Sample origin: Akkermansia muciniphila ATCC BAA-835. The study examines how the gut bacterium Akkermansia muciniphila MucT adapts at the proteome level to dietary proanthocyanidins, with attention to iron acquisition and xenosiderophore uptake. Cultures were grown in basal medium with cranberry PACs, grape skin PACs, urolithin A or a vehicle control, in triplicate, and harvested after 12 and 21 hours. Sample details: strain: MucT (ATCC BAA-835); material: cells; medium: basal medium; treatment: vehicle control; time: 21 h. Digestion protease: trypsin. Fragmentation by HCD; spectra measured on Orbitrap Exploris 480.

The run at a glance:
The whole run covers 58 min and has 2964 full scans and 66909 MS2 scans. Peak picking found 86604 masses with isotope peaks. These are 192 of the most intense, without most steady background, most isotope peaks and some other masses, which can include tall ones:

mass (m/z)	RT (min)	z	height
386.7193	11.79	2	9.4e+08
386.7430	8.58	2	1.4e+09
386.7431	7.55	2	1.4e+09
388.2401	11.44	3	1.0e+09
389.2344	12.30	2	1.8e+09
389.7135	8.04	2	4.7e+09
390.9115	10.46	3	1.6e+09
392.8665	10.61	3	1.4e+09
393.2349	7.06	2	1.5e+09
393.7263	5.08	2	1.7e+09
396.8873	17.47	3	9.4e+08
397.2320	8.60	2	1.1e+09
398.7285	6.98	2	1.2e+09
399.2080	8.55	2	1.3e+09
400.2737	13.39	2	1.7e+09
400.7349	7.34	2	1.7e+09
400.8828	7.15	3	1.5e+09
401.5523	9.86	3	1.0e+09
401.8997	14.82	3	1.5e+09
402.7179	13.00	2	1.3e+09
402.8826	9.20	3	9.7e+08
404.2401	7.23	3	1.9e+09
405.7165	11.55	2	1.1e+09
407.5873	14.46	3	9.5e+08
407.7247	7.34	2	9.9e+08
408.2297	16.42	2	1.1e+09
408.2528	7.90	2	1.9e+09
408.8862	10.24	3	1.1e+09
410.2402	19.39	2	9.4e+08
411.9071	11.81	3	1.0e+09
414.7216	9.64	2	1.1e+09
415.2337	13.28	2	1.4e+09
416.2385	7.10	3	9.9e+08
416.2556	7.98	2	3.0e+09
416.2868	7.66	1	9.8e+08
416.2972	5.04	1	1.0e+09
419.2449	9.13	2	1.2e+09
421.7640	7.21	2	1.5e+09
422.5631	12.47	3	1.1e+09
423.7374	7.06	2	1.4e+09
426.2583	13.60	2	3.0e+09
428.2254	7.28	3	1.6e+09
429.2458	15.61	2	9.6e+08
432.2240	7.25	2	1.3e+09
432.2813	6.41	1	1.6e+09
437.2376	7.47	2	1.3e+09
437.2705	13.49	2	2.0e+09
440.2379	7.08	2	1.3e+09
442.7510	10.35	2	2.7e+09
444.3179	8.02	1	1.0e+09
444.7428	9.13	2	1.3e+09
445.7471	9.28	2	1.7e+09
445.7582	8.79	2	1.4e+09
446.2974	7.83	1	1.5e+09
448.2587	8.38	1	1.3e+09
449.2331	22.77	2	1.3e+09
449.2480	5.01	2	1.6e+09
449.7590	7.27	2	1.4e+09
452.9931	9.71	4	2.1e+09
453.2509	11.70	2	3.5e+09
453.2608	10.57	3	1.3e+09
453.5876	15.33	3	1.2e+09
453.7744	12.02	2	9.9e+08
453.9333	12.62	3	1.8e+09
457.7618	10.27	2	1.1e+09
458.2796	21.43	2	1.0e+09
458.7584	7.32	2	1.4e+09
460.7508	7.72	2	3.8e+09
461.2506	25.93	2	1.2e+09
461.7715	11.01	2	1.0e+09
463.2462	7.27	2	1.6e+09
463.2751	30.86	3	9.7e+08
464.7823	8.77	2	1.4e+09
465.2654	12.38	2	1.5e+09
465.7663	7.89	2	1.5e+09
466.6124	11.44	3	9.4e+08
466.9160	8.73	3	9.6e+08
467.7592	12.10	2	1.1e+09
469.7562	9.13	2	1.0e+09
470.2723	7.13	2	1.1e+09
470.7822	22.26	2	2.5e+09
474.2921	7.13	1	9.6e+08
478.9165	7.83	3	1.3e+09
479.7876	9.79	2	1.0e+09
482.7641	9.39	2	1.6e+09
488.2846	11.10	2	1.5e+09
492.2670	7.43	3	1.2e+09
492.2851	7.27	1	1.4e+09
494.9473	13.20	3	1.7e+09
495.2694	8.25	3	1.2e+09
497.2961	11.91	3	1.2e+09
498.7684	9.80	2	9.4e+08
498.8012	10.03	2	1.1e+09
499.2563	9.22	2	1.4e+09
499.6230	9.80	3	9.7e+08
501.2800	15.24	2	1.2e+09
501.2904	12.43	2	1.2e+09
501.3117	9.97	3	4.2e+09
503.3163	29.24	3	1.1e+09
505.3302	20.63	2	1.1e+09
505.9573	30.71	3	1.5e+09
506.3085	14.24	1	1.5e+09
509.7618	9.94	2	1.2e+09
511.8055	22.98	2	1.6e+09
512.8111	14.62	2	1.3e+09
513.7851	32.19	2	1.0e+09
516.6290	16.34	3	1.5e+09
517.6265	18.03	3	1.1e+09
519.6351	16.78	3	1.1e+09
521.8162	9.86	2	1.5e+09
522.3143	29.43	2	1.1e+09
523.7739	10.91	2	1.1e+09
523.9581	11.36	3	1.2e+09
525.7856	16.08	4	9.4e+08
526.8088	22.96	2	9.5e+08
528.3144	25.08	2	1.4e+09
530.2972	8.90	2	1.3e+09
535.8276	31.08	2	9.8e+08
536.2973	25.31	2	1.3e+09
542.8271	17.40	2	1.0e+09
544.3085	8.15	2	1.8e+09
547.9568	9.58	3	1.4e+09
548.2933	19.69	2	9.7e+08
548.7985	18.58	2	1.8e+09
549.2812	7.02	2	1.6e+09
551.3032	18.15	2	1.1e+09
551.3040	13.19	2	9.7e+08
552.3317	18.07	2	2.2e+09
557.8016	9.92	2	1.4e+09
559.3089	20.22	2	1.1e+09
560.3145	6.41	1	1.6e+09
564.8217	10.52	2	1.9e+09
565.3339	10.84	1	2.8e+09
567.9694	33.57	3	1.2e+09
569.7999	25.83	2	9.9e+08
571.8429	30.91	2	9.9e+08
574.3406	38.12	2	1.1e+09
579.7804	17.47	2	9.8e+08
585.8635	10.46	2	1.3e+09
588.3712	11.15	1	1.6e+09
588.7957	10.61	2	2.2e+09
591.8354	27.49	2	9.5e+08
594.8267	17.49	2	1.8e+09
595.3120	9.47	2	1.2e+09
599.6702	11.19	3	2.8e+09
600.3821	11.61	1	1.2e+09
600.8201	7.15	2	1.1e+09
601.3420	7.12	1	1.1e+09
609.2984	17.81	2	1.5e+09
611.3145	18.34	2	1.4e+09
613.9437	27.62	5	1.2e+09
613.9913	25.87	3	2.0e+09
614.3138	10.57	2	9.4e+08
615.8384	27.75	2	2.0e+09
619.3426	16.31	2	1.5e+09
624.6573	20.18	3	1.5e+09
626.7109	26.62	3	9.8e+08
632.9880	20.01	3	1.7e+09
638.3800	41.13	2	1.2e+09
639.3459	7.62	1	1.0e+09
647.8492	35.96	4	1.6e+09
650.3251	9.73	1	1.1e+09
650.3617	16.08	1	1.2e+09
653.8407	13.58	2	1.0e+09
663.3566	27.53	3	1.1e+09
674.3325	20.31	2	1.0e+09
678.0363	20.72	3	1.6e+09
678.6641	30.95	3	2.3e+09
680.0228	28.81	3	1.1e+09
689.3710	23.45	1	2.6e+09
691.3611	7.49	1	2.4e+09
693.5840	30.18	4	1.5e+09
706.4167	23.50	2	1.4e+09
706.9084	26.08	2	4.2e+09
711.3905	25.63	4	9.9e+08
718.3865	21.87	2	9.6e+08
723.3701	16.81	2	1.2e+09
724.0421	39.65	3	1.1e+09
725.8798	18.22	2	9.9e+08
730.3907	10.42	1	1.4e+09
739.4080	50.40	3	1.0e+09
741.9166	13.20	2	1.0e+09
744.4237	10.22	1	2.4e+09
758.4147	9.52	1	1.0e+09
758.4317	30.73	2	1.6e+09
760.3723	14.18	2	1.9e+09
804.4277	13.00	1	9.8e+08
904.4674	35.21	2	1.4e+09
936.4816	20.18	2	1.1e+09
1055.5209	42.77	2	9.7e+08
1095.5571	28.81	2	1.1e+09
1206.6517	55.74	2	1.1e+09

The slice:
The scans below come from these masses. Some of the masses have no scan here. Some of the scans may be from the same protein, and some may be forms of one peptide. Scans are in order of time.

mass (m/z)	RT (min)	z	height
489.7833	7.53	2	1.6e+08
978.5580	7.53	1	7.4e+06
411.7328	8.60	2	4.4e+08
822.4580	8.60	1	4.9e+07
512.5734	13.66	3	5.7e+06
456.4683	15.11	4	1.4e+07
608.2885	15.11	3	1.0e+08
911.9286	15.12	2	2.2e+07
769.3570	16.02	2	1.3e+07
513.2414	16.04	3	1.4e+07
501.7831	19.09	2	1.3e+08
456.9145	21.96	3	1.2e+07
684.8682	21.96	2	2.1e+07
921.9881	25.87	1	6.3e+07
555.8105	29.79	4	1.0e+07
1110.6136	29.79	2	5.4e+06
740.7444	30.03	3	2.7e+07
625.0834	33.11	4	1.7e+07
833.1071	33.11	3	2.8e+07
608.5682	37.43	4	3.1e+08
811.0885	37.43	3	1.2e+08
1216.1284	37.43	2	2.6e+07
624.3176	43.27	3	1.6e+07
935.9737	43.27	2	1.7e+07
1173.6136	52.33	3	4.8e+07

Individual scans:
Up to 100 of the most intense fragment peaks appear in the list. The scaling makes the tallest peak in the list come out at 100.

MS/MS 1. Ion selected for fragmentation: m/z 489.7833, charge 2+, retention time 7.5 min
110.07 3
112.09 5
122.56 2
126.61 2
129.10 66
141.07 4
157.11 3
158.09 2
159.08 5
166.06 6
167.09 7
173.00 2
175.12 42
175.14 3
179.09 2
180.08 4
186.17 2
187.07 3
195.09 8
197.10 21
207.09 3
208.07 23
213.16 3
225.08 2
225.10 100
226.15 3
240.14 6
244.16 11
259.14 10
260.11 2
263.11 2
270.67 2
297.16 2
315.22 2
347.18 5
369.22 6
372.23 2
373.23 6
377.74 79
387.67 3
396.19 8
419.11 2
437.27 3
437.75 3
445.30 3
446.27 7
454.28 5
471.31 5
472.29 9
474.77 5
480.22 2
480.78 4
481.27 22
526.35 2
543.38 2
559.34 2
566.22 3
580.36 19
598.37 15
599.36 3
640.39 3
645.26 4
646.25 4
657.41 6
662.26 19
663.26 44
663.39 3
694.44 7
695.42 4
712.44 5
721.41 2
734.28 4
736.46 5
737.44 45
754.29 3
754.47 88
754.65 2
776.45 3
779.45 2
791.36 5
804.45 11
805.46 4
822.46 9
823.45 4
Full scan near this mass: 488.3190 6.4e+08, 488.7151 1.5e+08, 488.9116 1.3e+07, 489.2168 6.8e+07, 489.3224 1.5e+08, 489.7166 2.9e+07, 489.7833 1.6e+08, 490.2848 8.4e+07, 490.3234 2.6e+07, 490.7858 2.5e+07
Possible identities: {"SHPNLVRR": 0.98}
Fragment assignments:
m/z 175.12: y(1) +R
m/z 543.38: y(4) +LVR
m/z 657.41: y(5) +N
m/z 754.47: y(6) +P
m/z 377.74: y(6)^2
m/z 446.27: y(7)^2 +H
m/z 225.10: b(2) +SH
m/z 804.45: b(7)
m/z 157.11: y(1)-18
m/z 158.09: y(1)-17
m/z 526.35: y(4)-17
m/z 640.39: y(5)-17
m/z 737.44: y(6)-17
m/z 369.22: y(6)-17^2
m/z 437.75: y(7)-17^2
m/z 207.09: b(2)-18
m/z 197.10: a(2)
m/z 776.45: a(7)
m/z 480.78: precursor-18^2
m/z 481.27: precursor-17^2
m/z 213.16: int. LV
m/z 580.36: int. PNLVR
m/z 110.07: imm. H
m/z 112.09: imm. R-17

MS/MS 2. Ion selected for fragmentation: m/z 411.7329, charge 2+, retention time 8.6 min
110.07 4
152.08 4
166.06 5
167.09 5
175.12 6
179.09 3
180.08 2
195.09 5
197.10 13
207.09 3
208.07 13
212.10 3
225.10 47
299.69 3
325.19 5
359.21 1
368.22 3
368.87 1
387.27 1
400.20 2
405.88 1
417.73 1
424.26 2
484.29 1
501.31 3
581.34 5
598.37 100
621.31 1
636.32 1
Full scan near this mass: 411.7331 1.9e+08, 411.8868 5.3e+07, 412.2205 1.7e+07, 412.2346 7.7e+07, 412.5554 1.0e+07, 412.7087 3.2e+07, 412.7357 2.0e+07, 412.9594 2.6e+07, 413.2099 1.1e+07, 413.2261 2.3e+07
Relative to scan 1, the neutral mass is about 156.10 Da lighter. Shared peaks include that scan's b(2) and y(1). Shifted by that mass, divided by the ion's charge: that scan's y(4) to 387.27 (y(3) here), y(5) to 501.31 (y(4) here), y(6) to 598.37 (y(5) here), y(6)^2 to 299.69 (y(5)^2 here), y(7)^2 to 368.22 (y(6)^2 here).
Possible identities: {"SHPNLVR": 0.99}
Fragment assignments:
m/z 175.12: y(1) +R
m/z 387.27: y(3) +LV
m/z 501.31: y(4) +N
m/z 598.37: y(5) +P
m/z 299.69: y(5)^2
m/z 368.22: y(6)^2 +H
m/z 225.10: b(2) +SH
m/z 484.29: y(4)-17
m/z 581.34: y(5)-17
m/z 207.09: b(2)-18
m/z 197.10: a(2)
m/z 212.10: int. PN
m/z 325.19: int. PNL
m/z 424.26: int. PNLV
m/z 110.07: imm. H

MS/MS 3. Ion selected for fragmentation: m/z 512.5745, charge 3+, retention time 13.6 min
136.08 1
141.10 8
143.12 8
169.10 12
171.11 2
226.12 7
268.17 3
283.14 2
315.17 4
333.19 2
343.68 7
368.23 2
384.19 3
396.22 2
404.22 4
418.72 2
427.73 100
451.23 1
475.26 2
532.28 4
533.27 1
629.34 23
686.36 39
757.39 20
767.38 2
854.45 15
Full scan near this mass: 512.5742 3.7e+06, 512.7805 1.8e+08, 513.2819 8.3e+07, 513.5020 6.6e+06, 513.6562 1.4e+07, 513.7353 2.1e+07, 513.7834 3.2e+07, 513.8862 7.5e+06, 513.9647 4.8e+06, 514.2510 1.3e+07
Possible identities: {"ERVPNEDYSVGDR": 0.60}
Fragment assignments:
m/z 533.27: y(5)
m/z 136.08: imm. Y
Probable co-eluting peptide: GLPAGPGAATGR [z=2] - b(2) 171.11, b(3) 268.17, y(3) 333.19, b(5) 396.22, y(4) 404.22, y(5) 475.26, y(6) 532.28, y(7) 629.34, y(8) 686.36, y(9) 757.39, y(10) 854.45

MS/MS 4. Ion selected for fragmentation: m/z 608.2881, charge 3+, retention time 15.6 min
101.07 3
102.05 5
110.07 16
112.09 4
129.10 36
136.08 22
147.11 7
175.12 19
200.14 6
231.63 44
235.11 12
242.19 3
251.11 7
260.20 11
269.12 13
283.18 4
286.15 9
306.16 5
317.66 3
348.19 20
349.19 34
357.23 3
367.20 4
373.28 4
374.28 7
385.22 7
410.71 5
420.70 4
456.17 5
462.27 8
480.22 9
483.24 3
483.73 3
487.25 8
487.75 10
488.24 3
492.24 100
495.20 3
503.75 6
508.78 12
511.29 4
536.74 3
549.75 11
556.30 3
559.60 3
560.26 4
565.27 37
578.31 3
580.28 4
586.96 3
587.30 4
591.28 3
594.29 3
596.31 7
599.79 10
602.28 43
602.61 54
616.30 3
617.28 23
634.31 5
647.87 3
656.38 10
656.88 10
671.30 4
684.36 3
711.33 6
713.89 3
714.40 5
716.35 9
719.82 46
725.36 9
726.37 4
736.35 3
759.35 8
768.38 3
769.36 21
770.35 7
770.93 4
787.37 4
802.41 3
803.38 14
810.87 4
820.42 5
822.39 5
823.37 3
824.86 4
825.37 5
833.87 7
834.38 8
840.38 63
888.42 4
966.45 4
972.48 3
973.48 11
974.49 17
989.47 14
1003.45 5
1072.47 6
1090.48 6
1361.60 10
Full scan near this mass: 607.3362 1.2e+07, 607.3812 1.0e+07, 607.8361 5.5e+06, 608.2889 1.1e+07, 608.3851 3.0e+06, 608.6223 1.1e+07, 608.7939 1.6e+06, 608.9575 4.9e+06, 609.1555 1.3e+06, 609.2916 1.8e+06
Possible identities: {"ERVPNEDYSVGDRMR": 0.99}
Fragment assignments:
m/z 175.12: y(1) +R
m/z 306.16: y(2) +M
m/z 231.63: y(3)^2 +R
m/z 634.31: y(5) +GD
m/z 317.66: y(5)^2
m/z 410.71: y(7)^2 +SV
m/z 492.24: y(8)^2 +Y
m/z 549.75: y(9)^2 +D
m/z 671.30: y(11)^2 +NE
m/z 719.82: y(12)^2 +P
m/z 480.22: y(12)^3
m/z 769.36: y(13)^2 +V
m/z 565.27: y(14)^3 +R
m/z 286.15: b(2) +ER
m/z 385.22: b(3) +V
m/z 596.31: b(5) +PN
m/z 725.36: b(6) +E
m/z 840.38: b(7) +D
m/z 420.70: b(7)^2
m/z 1003.45: b(8) +Y
m/z 1090.48: b(9) +S
m/z 1361.60: b(12) +VGD
m/z 759.35: b(13)^2 +R
m/z 560.26: y(4)-17
m/z 616.30: y(5)-18
m/z 617.28: y(5)-17
m/z 716.35: y(6)-17
m/z 803.38: y(7)-17
m/z 966.45: y(8)-17
m/z 483.24: y(8)-18^2
m/z 483.73: y(8)-17^2
m/z 269.12: b(2)-17
m/z 1072.47: b(9)-18
m/z 536.74: b(9)-18^2
m/z 102.05: a(1)
m/z 357.23: a(3)
m/z 602.28: precursor-18^3
m/z 602.61: precursor-17^3
m/z 456.17: int. PNED
m/z 112.09: imm. R-17
m/z 136.08: imm. Y

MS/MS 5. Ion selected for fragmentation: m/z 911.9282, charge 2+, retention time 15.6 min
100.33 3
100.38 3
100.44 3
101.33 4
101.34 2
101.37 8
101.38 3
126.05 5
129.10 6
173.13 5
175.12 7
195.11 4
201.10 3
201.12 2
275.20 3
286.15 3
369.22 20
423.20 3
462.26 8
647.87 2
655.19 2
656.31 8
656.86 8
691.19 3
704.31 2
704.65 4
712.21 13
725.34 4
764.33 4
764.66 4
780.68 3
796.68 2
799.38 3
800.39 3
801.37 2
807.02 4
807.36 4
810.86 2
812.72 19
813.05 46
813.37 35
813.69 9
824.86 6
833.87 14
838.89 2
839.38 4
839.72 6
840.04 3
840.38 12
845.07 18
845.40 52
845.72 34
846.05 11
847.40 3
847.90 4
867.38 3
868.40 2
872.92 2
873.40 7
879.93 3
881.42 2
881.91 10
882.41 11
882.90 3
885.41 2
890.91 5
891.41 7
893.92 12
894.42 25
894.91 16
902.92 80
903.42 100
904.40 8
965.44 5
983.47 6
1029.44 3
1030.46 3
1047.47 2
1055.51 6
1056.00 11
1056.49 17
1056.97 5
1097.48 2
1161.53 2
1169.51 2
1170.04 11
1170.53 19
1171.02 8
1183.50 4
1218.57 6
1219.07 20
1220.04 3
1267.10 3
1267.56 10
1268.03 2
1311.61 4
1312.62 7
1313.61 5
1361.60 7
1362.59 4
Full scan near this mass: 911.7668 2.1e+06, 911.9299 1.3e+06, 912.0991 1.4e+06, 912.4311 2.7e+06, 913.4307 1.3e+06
Same neutral mass as scan 4, at another charge and at about the same time. The peaks in common include scan 4's b(2), b(6), b(7), b(12) and y(1).
Possible identities: {"ERVPNEDYSVGDRMR": 0.90}
Fragment assignments:
m/z 175.12: y(1) +R
m/z 462.26: y(3) +RM
m/z 983.47: y(8)
m/z 847.40: y(14)^2
m/z 286.15: b(2) +ER
m/z 725.34: b(6)
m/z 840.38: b(7) +D
m/z 1361.60: b(12)
m/z 824.86: b(14)^2 +RM
m/z 838.89: y(14)-17^2
m/z 902.92: precursor-18^2
m/z 903.42: precursor-17^2
m/z 847.90: y(14)^2 iso1

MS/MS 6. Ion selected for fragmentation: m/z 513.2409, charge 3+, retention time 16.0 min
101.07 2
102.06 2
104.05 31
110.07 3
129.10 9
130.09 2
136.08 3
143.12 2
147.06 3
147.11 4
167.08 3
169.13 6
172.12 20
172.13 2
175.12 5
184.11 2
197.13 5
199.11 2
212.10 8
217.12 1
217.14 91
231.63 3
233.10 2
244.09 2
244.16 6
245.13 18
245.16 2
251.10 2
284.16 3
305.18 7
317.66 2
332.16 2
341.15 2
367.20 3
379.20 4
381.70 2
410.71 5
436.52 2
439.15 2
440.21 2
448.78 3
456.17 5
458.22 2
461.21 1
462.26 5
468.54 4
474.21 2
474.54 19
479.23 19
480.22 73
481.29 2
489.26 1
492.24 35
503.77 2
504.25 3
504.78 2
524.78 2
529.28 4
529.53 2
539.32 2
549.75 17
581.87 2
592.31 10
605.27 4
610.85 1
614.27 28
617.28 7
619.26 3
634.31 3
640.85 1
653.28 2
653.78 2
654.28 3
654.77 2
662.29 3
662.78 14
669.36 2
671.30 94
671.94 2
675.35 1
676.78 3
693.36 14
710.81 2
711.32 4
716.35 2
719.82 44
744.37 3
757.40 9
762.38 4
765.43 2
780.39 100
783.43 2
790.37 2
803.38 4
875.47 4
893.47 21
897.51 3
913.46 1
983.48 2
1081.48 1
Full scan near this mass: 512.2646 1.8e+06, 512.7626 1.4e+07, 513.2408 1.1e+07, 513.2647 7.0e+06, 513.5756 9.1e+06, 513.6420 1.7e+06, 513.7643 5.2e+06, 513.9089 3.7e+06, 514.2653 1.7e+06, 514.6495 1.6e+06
Compared with scan 5, the neutral mass is about 285.14 Da lighter. The peaks in common include scan 5's y(1), y(3) and y(8). Moved by the same mass: scan 5's b(6) to 440.21 (b(4) here).
Possible identities: {"VPNEDYSVGDRMR": 0.99}
Fragment assignments:
m/z 175.12: y(1) +R
m/z 462.26: y(3) +RM
m/z 231.63: y(3)^2
m/z 634.31: y(5) +GD
m/z 317.66: y(5)^2
m/z 367.20: y(6)^2 +V
m/z 410.71: y(7)^2 +S
m/z 983.48: y(8) +Y
m/z 492.24: y(8)^2
m/z 549.75: y(9)^2 +D
m/z 614.27: y(10)^2 +E
m/z 671.30: y(11)^2 +N
m/z 719.82: y(12)^2 +P
m/z 480.22: y(12)^3
m/z 197.13: b(2) +VP
m/z 440.21: b(4) +NE
m/z 617.28: y(5)-17
m/z 716.35: y(6)-17
m/z 803.38: y(7)-17
m/z 1081.48: y(9)-17
m/z 605.27: y(10)-18^2
m/z 662.29: y(11)-18^2
m/z 662.78: y(11)-17^2
m/z 710.81: y(12)-18^2
m/z 711.32: y(12)-17^2
m/z 169.13: a(2)
m/z 341.15: int. PNE
m/z 456.17: int. PNED
m/z 102.06: imm. E
m/z 104.05: imm. M
m/z 136.08: imm. Y

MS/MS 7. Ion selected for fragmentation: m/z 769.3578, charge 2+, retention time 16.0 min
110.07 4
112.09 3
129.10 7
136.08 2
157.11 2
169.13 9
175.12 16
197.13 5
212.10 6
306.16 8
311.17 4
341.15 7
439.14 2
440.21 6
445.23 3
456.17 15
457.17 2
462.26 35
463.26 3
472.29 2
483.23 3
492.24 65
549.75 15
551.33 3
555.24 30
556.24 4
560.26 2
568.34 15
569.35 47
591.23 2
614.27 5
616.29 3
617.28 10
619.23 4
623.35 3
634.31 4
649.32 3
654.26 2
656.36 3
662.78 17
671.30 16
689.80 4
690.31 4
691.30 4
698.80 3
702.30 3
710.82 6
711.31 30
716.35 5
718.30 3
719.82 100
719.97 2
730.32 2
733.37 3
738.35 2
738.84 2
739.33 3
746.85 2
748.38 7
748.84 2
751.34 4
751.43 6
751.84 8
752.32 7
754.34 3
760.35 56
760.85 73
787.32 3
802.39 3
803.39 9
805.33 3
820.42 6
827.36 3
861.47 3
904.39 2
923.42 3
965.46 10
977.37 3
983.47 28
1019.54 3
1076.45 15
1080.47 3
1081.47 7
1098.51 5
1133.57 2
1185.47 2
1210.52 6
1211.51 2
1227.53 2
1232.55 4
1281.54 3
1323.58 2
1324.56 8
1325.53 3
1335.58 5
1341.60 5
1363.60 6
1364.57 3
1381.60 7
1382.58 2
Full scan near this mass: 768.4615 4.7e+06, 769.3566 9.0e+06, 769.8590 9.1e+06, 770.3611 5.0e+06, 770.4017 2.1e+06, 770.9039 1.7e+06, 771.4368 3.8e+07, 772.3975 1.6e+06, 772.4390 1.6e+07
Same neutral mass as scan 6, in a different charge state and at about the same time. Shared peaks include that scan's y(3), y(5), y(8), y(8)^2, y(9)^2, y(10)^2, y(11)^2 and y(12)^2.
Possible identities: {"VPNEDYSVGDRMR": 0.99}
Fragment assignments:
m/z 175.12: y(1) +R
m/z 306.16: y(2) +M
m/z 462.26: y(3) +R
m/z 634.31: y(5) +GD
m/z 733.37: y(6) +V
m/z 820.42: y(7) +S
m/z 983.47: y(8) +Y
m/z 492.24: y(8)^2
m/z 1098.51: y(9) +D
m/z 549.75: y(9)^2
m/z 1227.53: y(10) +E
m/z 614.27: y(10)^2
m/z 1341.60: y(11) +N
m/z 671.30: y(11)^2
m/z 719.82: y(12)^2 +P
m/z 197.13: b(2) +VP
m/z 311.17: b(3) +N
m/z 440.21: b(4) +E
m/z 555.24: b(5) +D
m/z 718.30: b(6) +Y
m/z 805.33: b(7) +S
m/z 1076.45: b(10) +VGD
m/z 1232.55: b(11) +R
m/z 1363.60: b(12) +M
m/z 157.11: y(1)-18
m/z 445.23: y(3)-17
m/z 560.26: y(4)-17
m/z 616.29: y(5)-18
m/z 617.28: y(5)-17
m/z 716.35: y(6)-17
m/z 802.39: y(7)-18
m/z 803.39: y(7)-17
m/z 965.46: y(8)-18
m/z 483.23: y(8)-18^2
m/z 1080.47: y(9)-18
m/z 1081.47: y(9)-17
m/z 1210.52: y(10)-17
m/z 1323.58: y(11)-18
m/z 1324.56: y(11)-17
m/z 662.78: y(11)-17^2
m/z 710.82: y(12)-18^2
m/z 711.31: y(12)-17^2
m/z 787.32: b(7)-18
m/z 169.13: a(2)
m/z 690.31: a(6)
m/z 760.35: precursor-18^2
m/z 760.85: precursor-17^2
m/z 212.10: int. PN
m/z 341.15: int. PNE
m/z 456.17: int. PNED
m/z 112.09: imm. R-17
m/z 136.08: imm. Y

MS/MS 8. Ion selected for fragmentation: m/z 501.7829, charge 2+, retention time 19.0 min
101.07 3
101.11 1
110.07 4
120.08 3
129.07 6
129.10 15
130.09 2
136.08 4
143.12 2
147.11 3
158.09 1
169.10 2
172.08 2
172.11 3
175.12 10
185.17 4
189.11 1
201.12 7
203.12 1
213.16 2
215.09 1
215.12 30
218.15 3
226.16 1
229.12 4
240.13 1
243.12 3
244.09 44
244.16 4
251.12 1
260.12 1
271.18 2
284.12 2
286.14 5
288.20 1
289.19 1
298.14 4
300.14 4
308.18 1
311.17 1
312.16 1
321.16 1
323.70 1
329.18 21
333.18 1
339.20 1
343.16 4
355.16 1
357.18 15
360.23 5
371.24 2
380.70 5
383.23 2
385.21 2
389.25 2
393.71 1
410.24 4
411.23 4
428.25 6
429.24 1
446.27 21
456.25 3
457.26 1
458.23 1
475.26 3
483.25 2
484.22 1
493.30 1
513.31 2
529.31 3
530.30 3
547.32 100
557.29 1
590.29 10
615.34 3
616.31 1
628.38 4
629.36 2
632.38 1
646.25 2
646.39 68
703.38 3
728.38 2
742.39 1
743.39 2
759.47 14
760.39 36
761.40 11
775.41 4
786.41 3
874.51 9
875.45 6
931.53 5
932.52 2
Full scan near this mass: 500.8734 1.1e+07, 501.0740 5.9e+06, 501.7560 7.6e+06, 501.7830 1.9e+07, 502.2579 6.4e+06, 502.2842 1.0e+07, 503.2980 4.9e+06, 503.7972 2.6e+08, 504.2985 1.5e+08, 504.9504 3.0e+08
Possible identities: {"AGDLVTGTIR": 0.99}
Fragment assignments:
m/z 175.12: y(1) +R
m/z 288.20: y(2) +I
m/z 389.25: y(3) +T
m/z 446.27: y(4) +G
m/z 547.32: y(5) +T
m/z 646.39: y(6) +V
m/z 323.70: y(6)^2
m/z 759.47: y(7) +L
m/z 874.51: y(8) +D
m/z 931.53: y(9) +G
m/z 129.07: b(2) +AG
m/z 244.09: b(3) +D
m/z 357.18: b(4) +L
m/z 456.25: b(5) +V
m/z 557.29: b(6) +T
m/z 158.09: y(1)-17
m/z 271.18: y(2)-17
m/z 371.24: y(3)-18
m/z 429.24: y(4)-17
m/z 529.31: y(5)-18
m/z 530.30: y(5)-17
m/z 628.38: y(6)-18
m/z 629.36: y(6)-17
m/z 457.26: y(9)-18^2
m/z 101.07: a(2)
m/z 329.18: a(4)
m/z 428.25: a(5)
m/z 185.17: int. LV-28
m/z 201.12: int. VT
m/z 213.16: int. LV
m/z 229.12: int. DL
m/z 260.12: int. TGT
m/z 286.14: int. GDL
m/z 385.21: int. GDLV

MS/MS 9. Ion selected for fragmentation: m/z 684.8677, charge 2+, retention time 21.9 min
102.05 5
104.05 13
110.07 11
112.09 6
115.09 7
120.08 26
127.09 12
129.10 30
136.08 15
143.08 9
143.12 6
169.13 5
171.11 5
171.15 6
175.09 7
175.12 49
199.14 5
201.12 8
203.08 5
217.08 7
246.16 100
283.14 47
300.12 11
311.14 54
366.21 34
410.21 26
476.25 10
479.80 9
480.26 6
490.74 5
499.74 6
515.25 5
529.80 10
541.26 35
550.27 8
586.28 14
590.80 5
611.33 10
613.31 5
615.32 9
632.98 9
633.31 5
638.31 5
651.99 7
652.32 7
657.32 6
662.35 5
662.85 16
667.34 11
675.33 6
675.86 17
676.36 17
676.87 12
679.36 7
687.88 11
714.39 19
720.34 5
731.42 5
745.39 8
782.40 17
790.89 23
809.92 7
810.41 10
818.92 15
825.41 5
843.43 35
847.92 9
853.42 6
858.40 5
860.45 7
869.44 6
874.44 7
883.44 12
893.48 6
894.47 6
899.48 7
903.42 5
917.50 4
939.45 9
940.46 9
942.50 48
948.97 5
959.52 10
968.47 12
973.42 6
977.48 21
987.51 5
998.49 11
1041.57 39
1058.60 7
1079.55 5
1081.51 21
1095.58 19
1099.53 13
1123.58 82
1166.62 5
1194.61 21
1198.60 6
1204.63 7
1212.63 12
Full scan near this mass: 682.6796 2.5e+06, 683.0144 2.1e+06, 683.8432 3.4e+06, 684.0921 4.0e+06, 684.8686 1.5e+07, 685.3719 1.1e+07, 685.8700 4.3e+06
Possible identities: {"FYVVEVRTEAR": 0.99}
Fragment assignments:
m/z 175.12: y(1) +R
m/z 246.16: y(2) +A
m/z 476.25: y(4) +TE
m/z 731.42: y(6) +VR
m/z 366.21: y(6)^2
m/z 860.45: y(7) +E
m/z 959.52: y(8) +V
m/z 480.26: y(8)^2
m/z 1058.60: y(9) +V
m/z 529.80: y(9)^2
m/z 611.33: y(10)^2 +Y
m/z 311.14: b(2) +FY
m/z 410.21: b(3) +V
m/z 638.31: b(5) +VE
m/z 1123.58: b(9)
m/z 1194.61: b(10) +A
m/z 615.32: y(5)-17
m/z 714.39: y(6)-17
m/z 843.43: y(7)-17
m/z 942.50: y(8)-17
m/z 1041.57: y(9)-17
m/z 1204.63: y(10)-17
m/z 283.14: a(2)
m/z 1095.58: a(9)
m/z 1166.62: a(10)
m/z 675.86: precursor-18^2
m/z 676.36: precursor-17^2
m/z 171.15: int. VV-28
m/z 199.14: int. VV
m/z 102.05: imm. E
m/z 112.09: imm. R-17
m/z 120.08: imm. F
m/z 136.08: imm. Y

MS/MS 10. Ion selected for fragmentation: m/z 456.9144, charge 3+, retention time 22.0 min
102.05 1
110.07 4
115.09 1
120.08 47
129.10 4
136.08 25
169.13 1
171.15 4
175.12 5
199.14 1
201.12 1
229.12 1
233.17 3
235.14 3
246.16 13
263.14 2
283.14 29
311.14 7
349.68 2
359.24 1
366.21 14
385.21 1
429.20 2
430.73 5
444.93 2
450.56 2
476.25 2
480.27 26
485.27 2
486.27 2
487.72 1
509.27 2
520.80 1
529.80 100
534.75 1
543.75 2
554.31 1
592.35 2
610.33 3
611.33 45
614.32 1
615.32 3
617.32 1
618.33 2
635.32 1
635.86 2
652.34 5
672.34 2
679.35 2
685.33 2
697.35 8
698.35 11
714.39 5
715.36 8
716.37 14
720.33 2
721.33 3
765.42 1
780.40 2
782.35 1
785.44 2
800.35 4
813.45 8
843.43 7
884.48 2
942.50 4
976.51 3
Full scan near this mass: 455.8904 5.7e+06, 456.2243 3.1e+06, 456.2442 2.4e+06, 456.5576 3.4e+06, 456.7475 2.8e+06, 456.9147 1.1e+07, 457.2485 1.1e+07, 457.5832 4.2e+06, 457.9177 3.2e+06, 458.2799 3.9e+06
Same neutral mass as scan 9, in a different charge state and at about the same time. Recurring here: that scan's b(2), y(1), y(2), y(4), y(6)^2, y(8)^2, y(9)^2 and y(10)^2.
Possible identities: {"FYVVEVRTEAR": 0.99}
Fragment assignments:
m/z 175.12: y(1) +R
m/z 246.16: y(2) +A
m/z 476.25: y(4) +TE
m/z 366.21: y(6)^2 +VR
m/z 430.73: y(7)^2 +E
m/z 480.27: y(8)^2 +V
m/z 529.80: y(9)^2 +V
m/z 611.33: y(10)^2 +Y
m/z 311.14: b(2) +FY
m/z 509.27: b(4) +VV
m/z 615.32: y(5)-17
m/z 714.39: y(6)-17
m/z 843.43: y(7)-17
m/z 942.50: y(8)-17
m/z 520.80: y(9)-18^2
m/z 283.14: a(2)
m/z 171.15: int. VV-28
m/z 199.14: int. VV
m/z 201.12: int. VE-28
m/z 229.12: int. VE
m/z 235.14: int. YV-28
m/z 263.14: int. YV
m/z 102.05: imm. E
m/z 120.08: imm. F
m/z 136.08: imm. Y

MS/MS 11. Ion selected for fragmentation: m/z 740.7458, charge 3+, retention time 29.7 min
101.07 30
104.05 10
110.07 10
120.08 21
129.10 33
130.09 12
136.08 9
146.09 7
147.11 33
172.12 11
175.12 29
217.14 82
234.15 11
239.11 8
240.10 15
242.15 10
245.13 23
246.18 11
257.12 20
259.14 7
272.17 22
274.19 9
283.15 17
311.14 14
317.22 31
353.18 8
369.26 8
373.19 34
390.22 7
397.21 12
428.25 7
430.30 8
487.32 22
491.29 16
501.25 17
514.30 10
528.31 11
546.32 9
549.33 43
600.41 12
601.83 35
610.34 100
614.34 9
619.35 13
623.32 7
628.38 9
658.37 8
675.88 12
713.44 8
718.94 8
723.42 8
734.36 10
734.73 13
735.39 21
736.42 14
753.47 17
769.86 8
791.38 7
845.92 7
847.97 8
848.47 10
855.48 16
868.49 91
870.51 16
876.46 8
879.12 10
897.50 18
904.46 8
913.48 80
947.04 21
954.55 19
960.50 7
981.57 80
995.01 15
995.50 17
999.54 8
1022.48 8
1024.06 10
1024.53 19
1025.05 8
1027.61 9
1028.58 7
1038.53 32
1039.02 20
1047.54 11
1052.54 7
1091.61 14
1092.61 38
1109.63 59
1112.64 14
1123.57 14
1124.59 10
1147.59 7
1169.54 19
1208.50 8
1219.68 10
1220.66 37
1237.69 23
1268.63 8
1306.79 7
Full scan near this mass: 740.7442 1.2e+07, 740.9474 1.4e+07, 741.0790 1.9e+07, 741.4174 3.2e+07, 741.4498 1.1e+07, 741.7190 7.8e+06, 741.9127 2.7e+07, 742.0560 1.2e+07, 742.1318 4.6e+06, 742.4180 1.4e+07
Relative to scan 9, this peptide measures about 851.49 Da heavier. Recurring here: scan 9's b(2), b(9) and y(1).
Possible identities: {"FYVVEVRTEARGPEVILSR": 0.60}
Fragment assignments:
m/z 175.12: y(1) +R
m/z 870.51: y(8)
m/z 549.33: y(10)^2 +AR
m/z 311.14: b(2) +FY
m/z 1123.57: b(9)
m/z 847.97: y(15)-17^2
m/z 897.50: y(16)-17^2
m/z 947.04: y(17)-17^2
m/z 876.46: b(7)-17
m/z 283.15: a(2)
m/z 734.73: precursor-18^3
m/z 120.08: imm. F
m/z 136.08: imm. Y
m/z 848.47: y(15)-17^2 iso1
Probable co-eluting peptide: RAPIFVGGGVVFGPRPCDYSK [z=3] - y(1) 147.11, y(2) 234.15, y(3) 397.21, b(9) 855.48, b(10) 954.55, y(10) 1169.54

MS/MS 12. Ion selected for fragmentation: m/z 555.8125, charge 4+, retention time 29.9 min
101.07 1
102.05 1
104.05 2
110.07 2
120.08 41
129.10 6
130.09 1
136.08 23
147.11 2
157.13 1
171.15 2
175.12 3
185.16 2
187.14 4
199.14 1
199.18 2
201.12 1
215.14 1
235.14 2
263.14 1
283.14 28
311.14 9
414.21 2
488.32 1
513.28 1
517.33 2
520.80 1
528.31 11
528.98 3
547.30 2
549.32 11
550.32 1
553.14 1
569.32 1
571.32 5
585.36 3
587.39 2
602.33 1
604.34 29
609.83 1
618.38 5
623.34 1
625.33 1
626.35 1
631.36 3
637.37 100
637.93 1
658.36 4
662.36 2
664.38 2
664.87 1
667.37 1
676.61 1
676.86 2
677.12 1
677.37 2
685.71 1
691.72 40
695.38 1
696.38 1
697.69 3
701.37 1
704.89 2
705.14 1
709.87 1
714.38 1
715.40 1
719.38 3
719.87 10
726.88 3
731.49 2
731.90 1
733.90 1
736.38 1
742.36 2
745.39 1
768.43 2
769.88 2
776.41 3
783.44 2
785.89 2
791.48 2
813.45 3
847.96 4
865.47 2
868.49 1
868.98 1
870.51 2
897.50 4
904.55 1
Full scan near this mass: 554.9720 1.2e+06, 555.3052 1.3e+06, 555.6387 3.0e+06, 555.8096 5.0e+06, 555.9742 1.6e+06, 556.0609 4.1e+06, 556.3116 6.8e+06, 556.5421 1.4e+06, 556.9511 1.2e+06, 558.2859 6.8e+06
Possible identities: {"FYVVEVRTEARGPEVILSR": 0.90}
Fragment assignments:
m/z 175.12: y(1) +R
m/z 488.32: y(4) +ILS
m/z 587.39: y(5) +V
m/z 870.51: y(8) +GPE
m/z 549.32: y(10)^2 +AR
m/z 664.38: y(12)^2 +TE
m/z 528.31: y(14)^3 +VR
m/z 571.32: y(15)^3 +E
m/z 604.34: y(16)^3 +V
m/z 637.37: y(17)^3 +V
m/z 691.72: y(18)^3 +Y
m/z 311.14: b(2) +FY
m/z 733.90: y(13)-17^2
m/z 783.44: y(14)-17^2
m/z 847.96: y(15)-17^2
m/z 897.50: y(16)-17^2
m/z 719.38: b(6)-18
m/z 283.14: a(2)
m/z 171.15: int. VV-28
m/z 199.14: int. VV
m/z 201.12: int. LS
m/z 235.14: int. YV-28
m/z 263.14: int. YV
m/z 414.21: int. EARG
m/z 102.05: imm. E
m/z 120.08: imm. F
m/z 136.08: imm. Y

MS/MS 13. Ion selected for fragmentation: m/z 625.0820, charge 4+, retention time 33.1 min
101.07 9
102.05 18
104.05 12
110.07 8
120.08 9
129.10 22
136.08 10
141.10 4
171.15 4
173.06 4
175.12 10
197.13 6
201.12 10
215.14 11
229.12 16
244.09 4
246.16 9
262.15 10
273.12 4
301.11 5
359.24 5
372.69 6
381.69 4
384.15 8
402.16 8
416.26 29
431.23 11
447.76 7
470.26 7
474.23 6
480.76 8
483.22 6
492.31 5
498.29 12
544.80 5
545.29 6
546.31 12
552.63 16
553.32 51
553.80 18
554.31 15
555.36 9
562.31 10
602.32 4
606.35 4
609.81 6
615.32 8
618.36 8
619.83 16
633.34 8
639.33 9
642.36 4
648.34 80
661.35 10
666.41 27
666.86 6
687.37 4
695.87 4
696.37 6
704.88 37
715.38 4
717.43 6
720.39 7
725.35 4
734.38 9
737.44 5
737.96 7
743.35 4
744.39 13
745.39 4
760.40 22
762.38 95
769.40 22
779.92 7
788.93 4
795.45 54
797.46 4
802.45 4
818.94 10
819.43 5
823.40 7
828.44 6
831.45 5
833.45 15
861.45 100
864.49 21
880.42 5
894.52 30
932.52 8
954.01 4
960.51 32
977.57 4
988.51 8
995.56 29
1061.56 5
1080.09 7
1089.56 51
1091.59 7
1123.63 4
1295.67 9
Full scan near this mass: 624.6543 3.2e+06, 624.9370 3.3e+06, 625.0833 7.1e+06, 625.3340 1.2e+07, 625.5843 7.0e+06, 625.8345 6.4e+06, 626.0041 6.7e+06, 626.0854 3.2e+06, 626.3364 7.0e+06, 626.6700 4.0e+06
Possible identities: {"RLFESEVVEIGDQTVEIHGIAR": 0.99}
Fragment assignments:
m/z 175.12: y(1) +R
m/z 246.16: y(2) +A
m/z 359.24: y(3) +I
m/z 416.26: y(4) +G
m/z 553.32: y(5) +H
m/z 666.41: y(6) +I
m/z 795.45: y(7) +E
m/z 894.52: y(8) +V
m/z 447.76: y(8)^2
m/z 995.56: y(9) +T
m/z 498.29: y(9)^2
m/z 1123.63: y(10) +Q
m/z 562.31: y(10)^2
m/z 619.83: y(11)^2 +D
m/z 1295.67: y(12) +G
m/z 648.34: y(12)^2
m/z 704.88: y(13)^2 +I
m/z 470.26: y(13)^3
m/z 769.40: y(14)^2 +E
m/z 818.94: y(15)^2 +V
m/z 546.31: b(4)
m/z 633.34: b(5) +S
m/z 762.38: b(6) +E
m/z 381.69: b(6)^2
m/z 861.45: b(7) +V
m/z 431.23: b(7)^2
m/z 960.51: b(8) +V
m/z 480.76: b(8)^2
m/z 1089.56: b(9) +E
m/z 545.29: b(9)^2
m/z 553.80: y(10)-17^2
m/z 639.33: y(12)-18^2
m/z 695.87: y(13)-18^2
m/z 696.37: y(13)-17^2
m/z 760.40: y(14)-18^2
m/z 615.32: b(5)-18
m/z 372.69: b(6)-18^2
m/z 734.38: a(6)
m/z 833.45: a(7)
m/z 932.52: a(8)
m/z 1061.56: a(9)
m/z 173.06: int. GD
m/z 201.12: int. TV
m/z 229.12: int. EV
m/z 244.09: int. DQ
m/z 301.11: int. GDQ
m/z 402.16: int. GDQT
m/z 101.07: imm. Q
m/z 102.05: imm. E
m/z 110.07: imm. H
m/z 120.08: imm. F

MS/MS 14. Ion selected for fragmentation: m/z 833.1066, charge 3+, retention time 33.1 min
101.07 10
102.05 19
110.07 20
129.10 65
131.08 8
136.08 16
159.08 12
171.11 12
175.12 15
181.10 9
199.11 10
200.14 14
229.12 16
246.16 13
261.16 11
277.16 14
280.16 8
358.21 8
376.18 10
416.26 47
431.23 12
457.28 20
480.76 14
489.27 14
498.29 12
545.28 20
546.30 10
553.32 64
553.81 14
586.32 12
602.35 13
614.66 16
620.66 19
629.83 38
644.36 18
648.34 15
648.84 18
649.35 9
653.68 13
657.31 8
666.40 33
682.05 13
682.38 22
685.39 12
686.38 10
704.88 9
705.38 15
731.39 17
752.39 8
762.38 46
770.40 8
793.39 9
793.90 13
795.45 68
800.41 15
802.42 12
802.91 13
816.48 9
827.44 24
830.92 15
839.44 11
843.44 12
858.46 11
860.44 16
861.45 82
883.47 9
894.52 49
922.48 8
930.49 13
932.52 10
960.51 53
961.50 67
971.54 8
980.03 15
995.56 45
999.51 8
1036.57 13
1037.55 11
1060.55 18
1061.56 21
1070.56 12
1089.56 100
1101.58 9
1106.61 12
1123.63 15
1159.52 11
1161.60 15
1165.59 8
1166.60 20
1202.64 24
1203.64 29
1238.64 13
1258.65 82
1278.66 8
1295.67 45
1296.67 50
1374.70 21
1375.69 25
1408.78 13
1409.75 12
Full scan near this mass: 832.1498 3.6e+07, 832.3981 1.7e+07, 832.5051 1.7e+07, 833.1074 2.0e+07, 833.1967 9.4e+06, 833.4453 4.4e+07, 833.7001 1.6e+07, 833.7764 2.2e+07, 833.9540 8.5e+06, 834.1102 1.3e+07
The same neutral mass as scan 13, in a different charge state and at about the same time. Shared peaks include scan 13's y(7), y(8), y(9), y(9)^2, y(10), y(12), y(12)^2 and y(13)^2.
Possible identities: {"RLFESEVVEIGDQTVEIHGIAR": 0.99}
Fragment assignments:
m/z 175.12: y(1) +R
m/z 246.16: y(2) +A
m/z 416.26: y(4) +GI
m/z 553.32: y(5) +H
m/z 277.16: y(5)^2
m/z 666.40: y(6) +I
m/z 795.45: y(7) +E
m/z 894.52: y(8) +V
m/z 995.56: y(9) +T
m/z 498.29: y(9)^2
m/z 1123.63: y(10) +Q
m/z 1238.64: y(11) +D
m/z 1295.67: y(12) +G
m/z 648.34: y(12)^2
m/z 704.88: y(13)^2 +I
m/z 546.30: b(4)
m/z 762.38: b(6) +SE
m/z 861.45: b(7) +V
m/z 431.23: b(7)^2
m/z 960.51: b(8) +V
m/z 480.76: b(8)^2
m/z 1089.56: b(9) +E
m/z 545.28: b(9)^2
m/z 1202.64: b(10) +I
m/z 1374.70: b(12) +GD
m/z 1106.61: y(10)-17
m/z 553.81: y(10)-17^2
m/z 1278.66: y(12)-17
m/z 843.44: b(7)-18
m/z 793.39: b(14)-18^2
m/z 793.90: b(14)-17^2
m/z 932.52: a(8)
m/z 1061.56: a(9)
m/z 827.44: precursor-17^3
m/z 171.11: int. IG
m/z 229.12: int. EV
m/z 101.07: imm. Q
m/z 102.05: imm. E
m/z 110.07: imm. H
m/z 648.84: y(12)^2 iso1
m/z 705.38: y(13)^2 iso1
m/z 1203.64: b(10) iso1
m/z 1296.67: y(12) iso1
m/z 1375.69: b(12) iso1

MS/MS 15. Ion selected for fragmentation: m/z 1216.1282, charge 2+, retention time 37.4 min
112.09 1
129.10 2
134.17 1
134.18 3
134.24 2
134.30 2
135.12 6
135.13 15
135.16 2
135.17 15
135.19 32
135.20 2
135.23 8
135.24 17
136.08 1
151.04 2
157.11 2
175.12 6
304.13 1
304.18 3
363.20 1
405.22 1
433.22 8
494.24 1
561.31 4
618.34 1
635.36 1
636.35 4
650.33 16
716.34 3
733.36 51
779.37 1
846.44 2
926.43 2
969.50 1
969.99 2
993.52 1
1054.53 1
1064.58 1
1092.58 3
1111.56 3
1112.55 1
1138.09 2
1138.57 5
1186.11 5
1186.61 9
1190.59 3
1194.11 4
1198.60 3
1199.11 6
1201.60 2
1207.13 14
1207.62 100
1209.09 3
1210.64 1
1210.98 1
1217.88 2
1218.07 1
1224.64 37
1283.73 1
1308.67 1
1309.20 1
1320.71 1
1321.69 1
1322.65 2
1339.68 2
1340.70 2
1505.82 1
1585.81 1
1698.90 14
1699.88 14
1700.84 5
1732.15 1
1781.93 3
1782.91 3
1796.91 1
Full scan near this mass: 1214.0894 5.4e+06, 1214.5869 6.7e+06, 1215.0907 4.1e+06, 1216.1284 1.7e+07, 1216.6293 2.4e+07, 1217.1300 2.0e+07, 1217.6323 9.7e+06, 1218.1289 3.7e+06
Possible identities: {"RFEKGDIFVDLGKFEGVMTSR": 0.99}
Fragment assignments:
m/z 175.12: y(1) +R
m/z 363.20: y(3) +TS
m/z 494.24: y(4) +M
m/z 650.33: y(6) +GV
m/z 779.37: y(7) +E
m/z 926.43: y(8) +F
m/z 1054.53: y(9) +K
m/z 1111.56: y(10) +G
m/z 1224.64: y(11) +L
m/z 1339.68: y(12) +D
m/z 1585.81: y(14) +FV
m/z 1698.90: y(15) +I
m/z 1138.09: y(20)^2
m/z 304.18: b(2) +RF
m/z 433.22: b(3) +E
m/z 561.31: b(4) +K
m/z 618.34: b(5) +G
m/z 733.36: b(6) +D
m/z 846.44: b(7) +I
m/z 993.52: b(8) +F
m/z 1092.58: b(9) +V
m/z 1207.62: b(10) +D
m/z 1320.71: b(11) +L
m/z 1505.82: b(13) +GK
m/z 1781.93: b(15) +FE
m/z 969.50: b(17)^2 +GV
m/z 157.11: y(1)-18
m/z 1322.65: y(12)-17
m/z 1796.91: y(16)-17
m/z 716.34: b(6)-17
m/z 1190.59: b(10)-17
m/z 405.22: a(3)
m/z 1207.13: precursor-18^2
m/z 112.09: imm. R-17

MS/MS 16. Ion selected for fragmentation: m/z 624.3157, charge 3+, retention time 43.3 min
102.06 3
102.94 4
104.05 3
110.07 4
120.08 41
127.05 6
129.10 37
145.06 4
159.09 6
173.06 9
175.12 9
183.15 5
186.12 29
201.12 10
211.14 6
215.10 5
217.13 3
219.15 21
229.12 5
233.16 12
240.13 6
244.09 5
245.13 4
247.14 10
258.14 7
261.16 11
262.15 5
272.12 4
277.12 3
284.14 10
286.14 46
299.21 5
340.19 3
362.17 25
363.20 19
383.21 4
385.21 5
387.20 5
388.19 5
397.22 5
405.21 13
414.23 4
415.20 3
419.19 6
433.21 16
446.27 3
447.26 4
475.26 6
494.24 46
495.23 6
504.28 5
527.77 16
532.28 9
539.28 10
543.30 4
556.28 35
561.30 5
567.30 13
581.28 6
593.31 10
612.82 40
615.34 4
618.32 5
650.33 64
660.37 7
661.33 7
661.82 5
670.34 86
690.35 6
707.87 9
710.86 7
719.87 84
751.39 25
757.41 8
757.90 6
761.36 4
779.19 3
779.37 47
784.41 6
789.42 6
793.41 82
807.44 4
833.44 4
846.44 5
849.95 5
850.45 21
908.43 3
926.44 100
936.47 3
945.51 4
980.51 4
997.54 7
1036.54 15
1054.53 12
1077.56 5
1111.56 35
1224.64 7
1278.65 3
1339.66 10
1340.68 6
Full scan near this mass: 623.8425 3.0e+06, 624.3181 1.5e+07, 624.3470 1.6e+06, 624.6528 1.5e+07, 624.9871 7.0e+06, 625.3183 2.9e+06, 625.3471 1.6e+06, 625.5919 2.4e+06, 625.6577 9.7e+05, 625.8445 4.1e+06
Compared with scan 15, the neutral mass is about 560.32 Da lighter. Recurring here: that scan's y(4), y(6), y(7), y(8), y(9), y(10), y(11) and y(12). Moved by the same mass: scan 15's b(8) to 433.21 (b(4) here), b(13) to 945.51 (b(9) here).
Possible identities: {"GDIFVDLGKFEGVMTSR": 0.99}
Fragment assignments:
m/z 175.12: y(1) +R
m/z 262.15: y(2) +S
m/z 363.20: y(3) +T
m/z 494.24: y(4) +M
m/z 593.31: y(5) +V
m/z 650.33: y(6) +G
m/z 779.37: y(7) +E
m/z 926.44: y(8) +F
m/z 1054.53: y(9) +K
m/z 527.77: y(9)^2
m/z 1111.56: y(10) +G
m/z 556.28: y(10)^2
m/z 1224.64: y(11) +L
m/z 612.82: y(11)^2
m/z 1339.66: y(12) +D
m/z 670.34: y(12)^2
m/z 719.87: y(13)^2 +V
m/z 793.41: y(14)^2 +F
m/z 849.95: y(15)^2 +I
m/z 173.06: b(2) +GD
m/z 286.14: b(3) +I
m/z 433.21: b(4) +F
m/z 532.28: b(5) +V
m/z 945.51: b(9)
m/z 1278.65: b(12) +FEG
m/z 245.13: y(2)-17
m/z 761.36: y(7)-18
m/z 908.43: y(8)-18
m/z 1036.54: y(9)-18
m/z 661.33: y(12)-18^2
m/z 661.82: y(12)-17^2
m/z 710.86: y(13)-18^2
m/z 784.41: y(14)-18^2
m/z 415.20: b(4)-18
m/z 145.06: a(2)
m/z 258.14: a(3)
m/z 405.21: a(4)
m/z 504.28: a(5)
m/z 618.32: precursor-18^3
m/z 186.12: int. GK
m/z 201.12: int. DI-28
m/z 215.10: int. VD
m/z 219.15: int. FV-28
m/z 229.12: int. DI
m/z 233.16: int. IF-28
m/z 247.14: int. FV
m/z 261.16: int. IF
m/z 277.12: int. FE
m/z 299.21: int. LGK
m/z 362.17: int. FVD
m/z 385.21: int. VDLG
m/z 414.23: int. DLGK
m/z 419.19: int. VMTS
m/z 446.27: int. LGKF
m/z 475.26: int. DIFV
m/z 102.06: imm. E
m/z 104.05: imm. M
m/z 120.08: imm. F
Probable co-eluting peptide: LPWVGIGWYR [z=2] - b(2) 211.14, b(3) 397.22, y(4) 581.28, y(6) 751.39, y(7) 850.45

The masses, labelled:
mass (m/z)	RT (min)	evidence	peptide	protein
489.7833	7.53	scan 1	SHPNLVRR	nusA
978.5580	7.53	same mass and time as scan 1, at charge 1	SHPNLVRR	nusA
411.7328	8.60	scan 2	SHPNLVR	nusA
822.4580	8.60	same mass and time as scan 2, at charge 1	SHPNLVR	nusA
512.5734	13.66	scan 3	ERVPNEDYSVGDR (uncertain)	nusA, if the peptide is right
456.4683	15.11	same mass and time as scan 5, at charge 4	ERVPNEDYSVGDRMR	nusA
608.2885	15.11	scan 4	ERVPNEDYSVGDRMR	nusA
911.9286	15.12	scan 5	ERVPNEDYSVGDRMR	nusA
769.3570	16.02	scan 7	VPNEDYSVGDRMR	nusA
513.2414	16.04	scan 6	VPNEDYSVGDRMR	nusA
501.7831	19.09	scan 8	AGDLVTGTIR	nusA
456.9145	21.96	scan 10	FYVVEVRTEAR	nusA
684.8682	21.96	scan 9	FYVVEVRTEAR	nusA
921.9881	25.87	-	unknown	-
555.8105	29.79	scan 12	FYVVEVRTEARGPEVILSR	nusA
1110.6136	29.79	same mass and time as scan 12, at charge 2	FYVVEVRTEARGPEVILSR	nusA
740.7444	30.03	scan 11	FYVVEVRTEARGPEVILSR (uncertain)	nusA, if the peptide is right
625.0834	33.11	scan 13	RLFESEVVEIGDQTVEIHGIAR	nusA
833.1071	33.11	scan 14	RLFESEVVEIGDQTVEIHGIAR	nusA
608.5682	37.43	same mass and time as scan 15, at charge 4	RFEKGDIFVDLGKFEGVMTSR	nusA
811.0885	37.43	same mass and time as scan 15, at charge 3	RFEKGDIFVDLGKFEGVMTSR	nusA
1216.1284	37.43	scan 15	RFEKGDIFVDLGKFEGVMTSR	nusA
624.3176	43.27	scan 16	GDIFVDLGKFEGVMTSR	nusA
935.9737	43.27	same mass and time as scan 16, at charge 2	GDIFVDLGKFEGVMTSR	nusA
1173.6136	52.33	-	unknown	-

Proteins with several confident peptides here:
- Scans 1, 2, 4, 5, 6, 7, 8, 9, 10, 12, 13, 14, 15 and 16: 10 peptides of Transcription termination/antitermination protein NusA (nusA, B2UQQ4). These scans cover residues 139-232 of its 431 residues. Scans 3 and 11 may belong here too.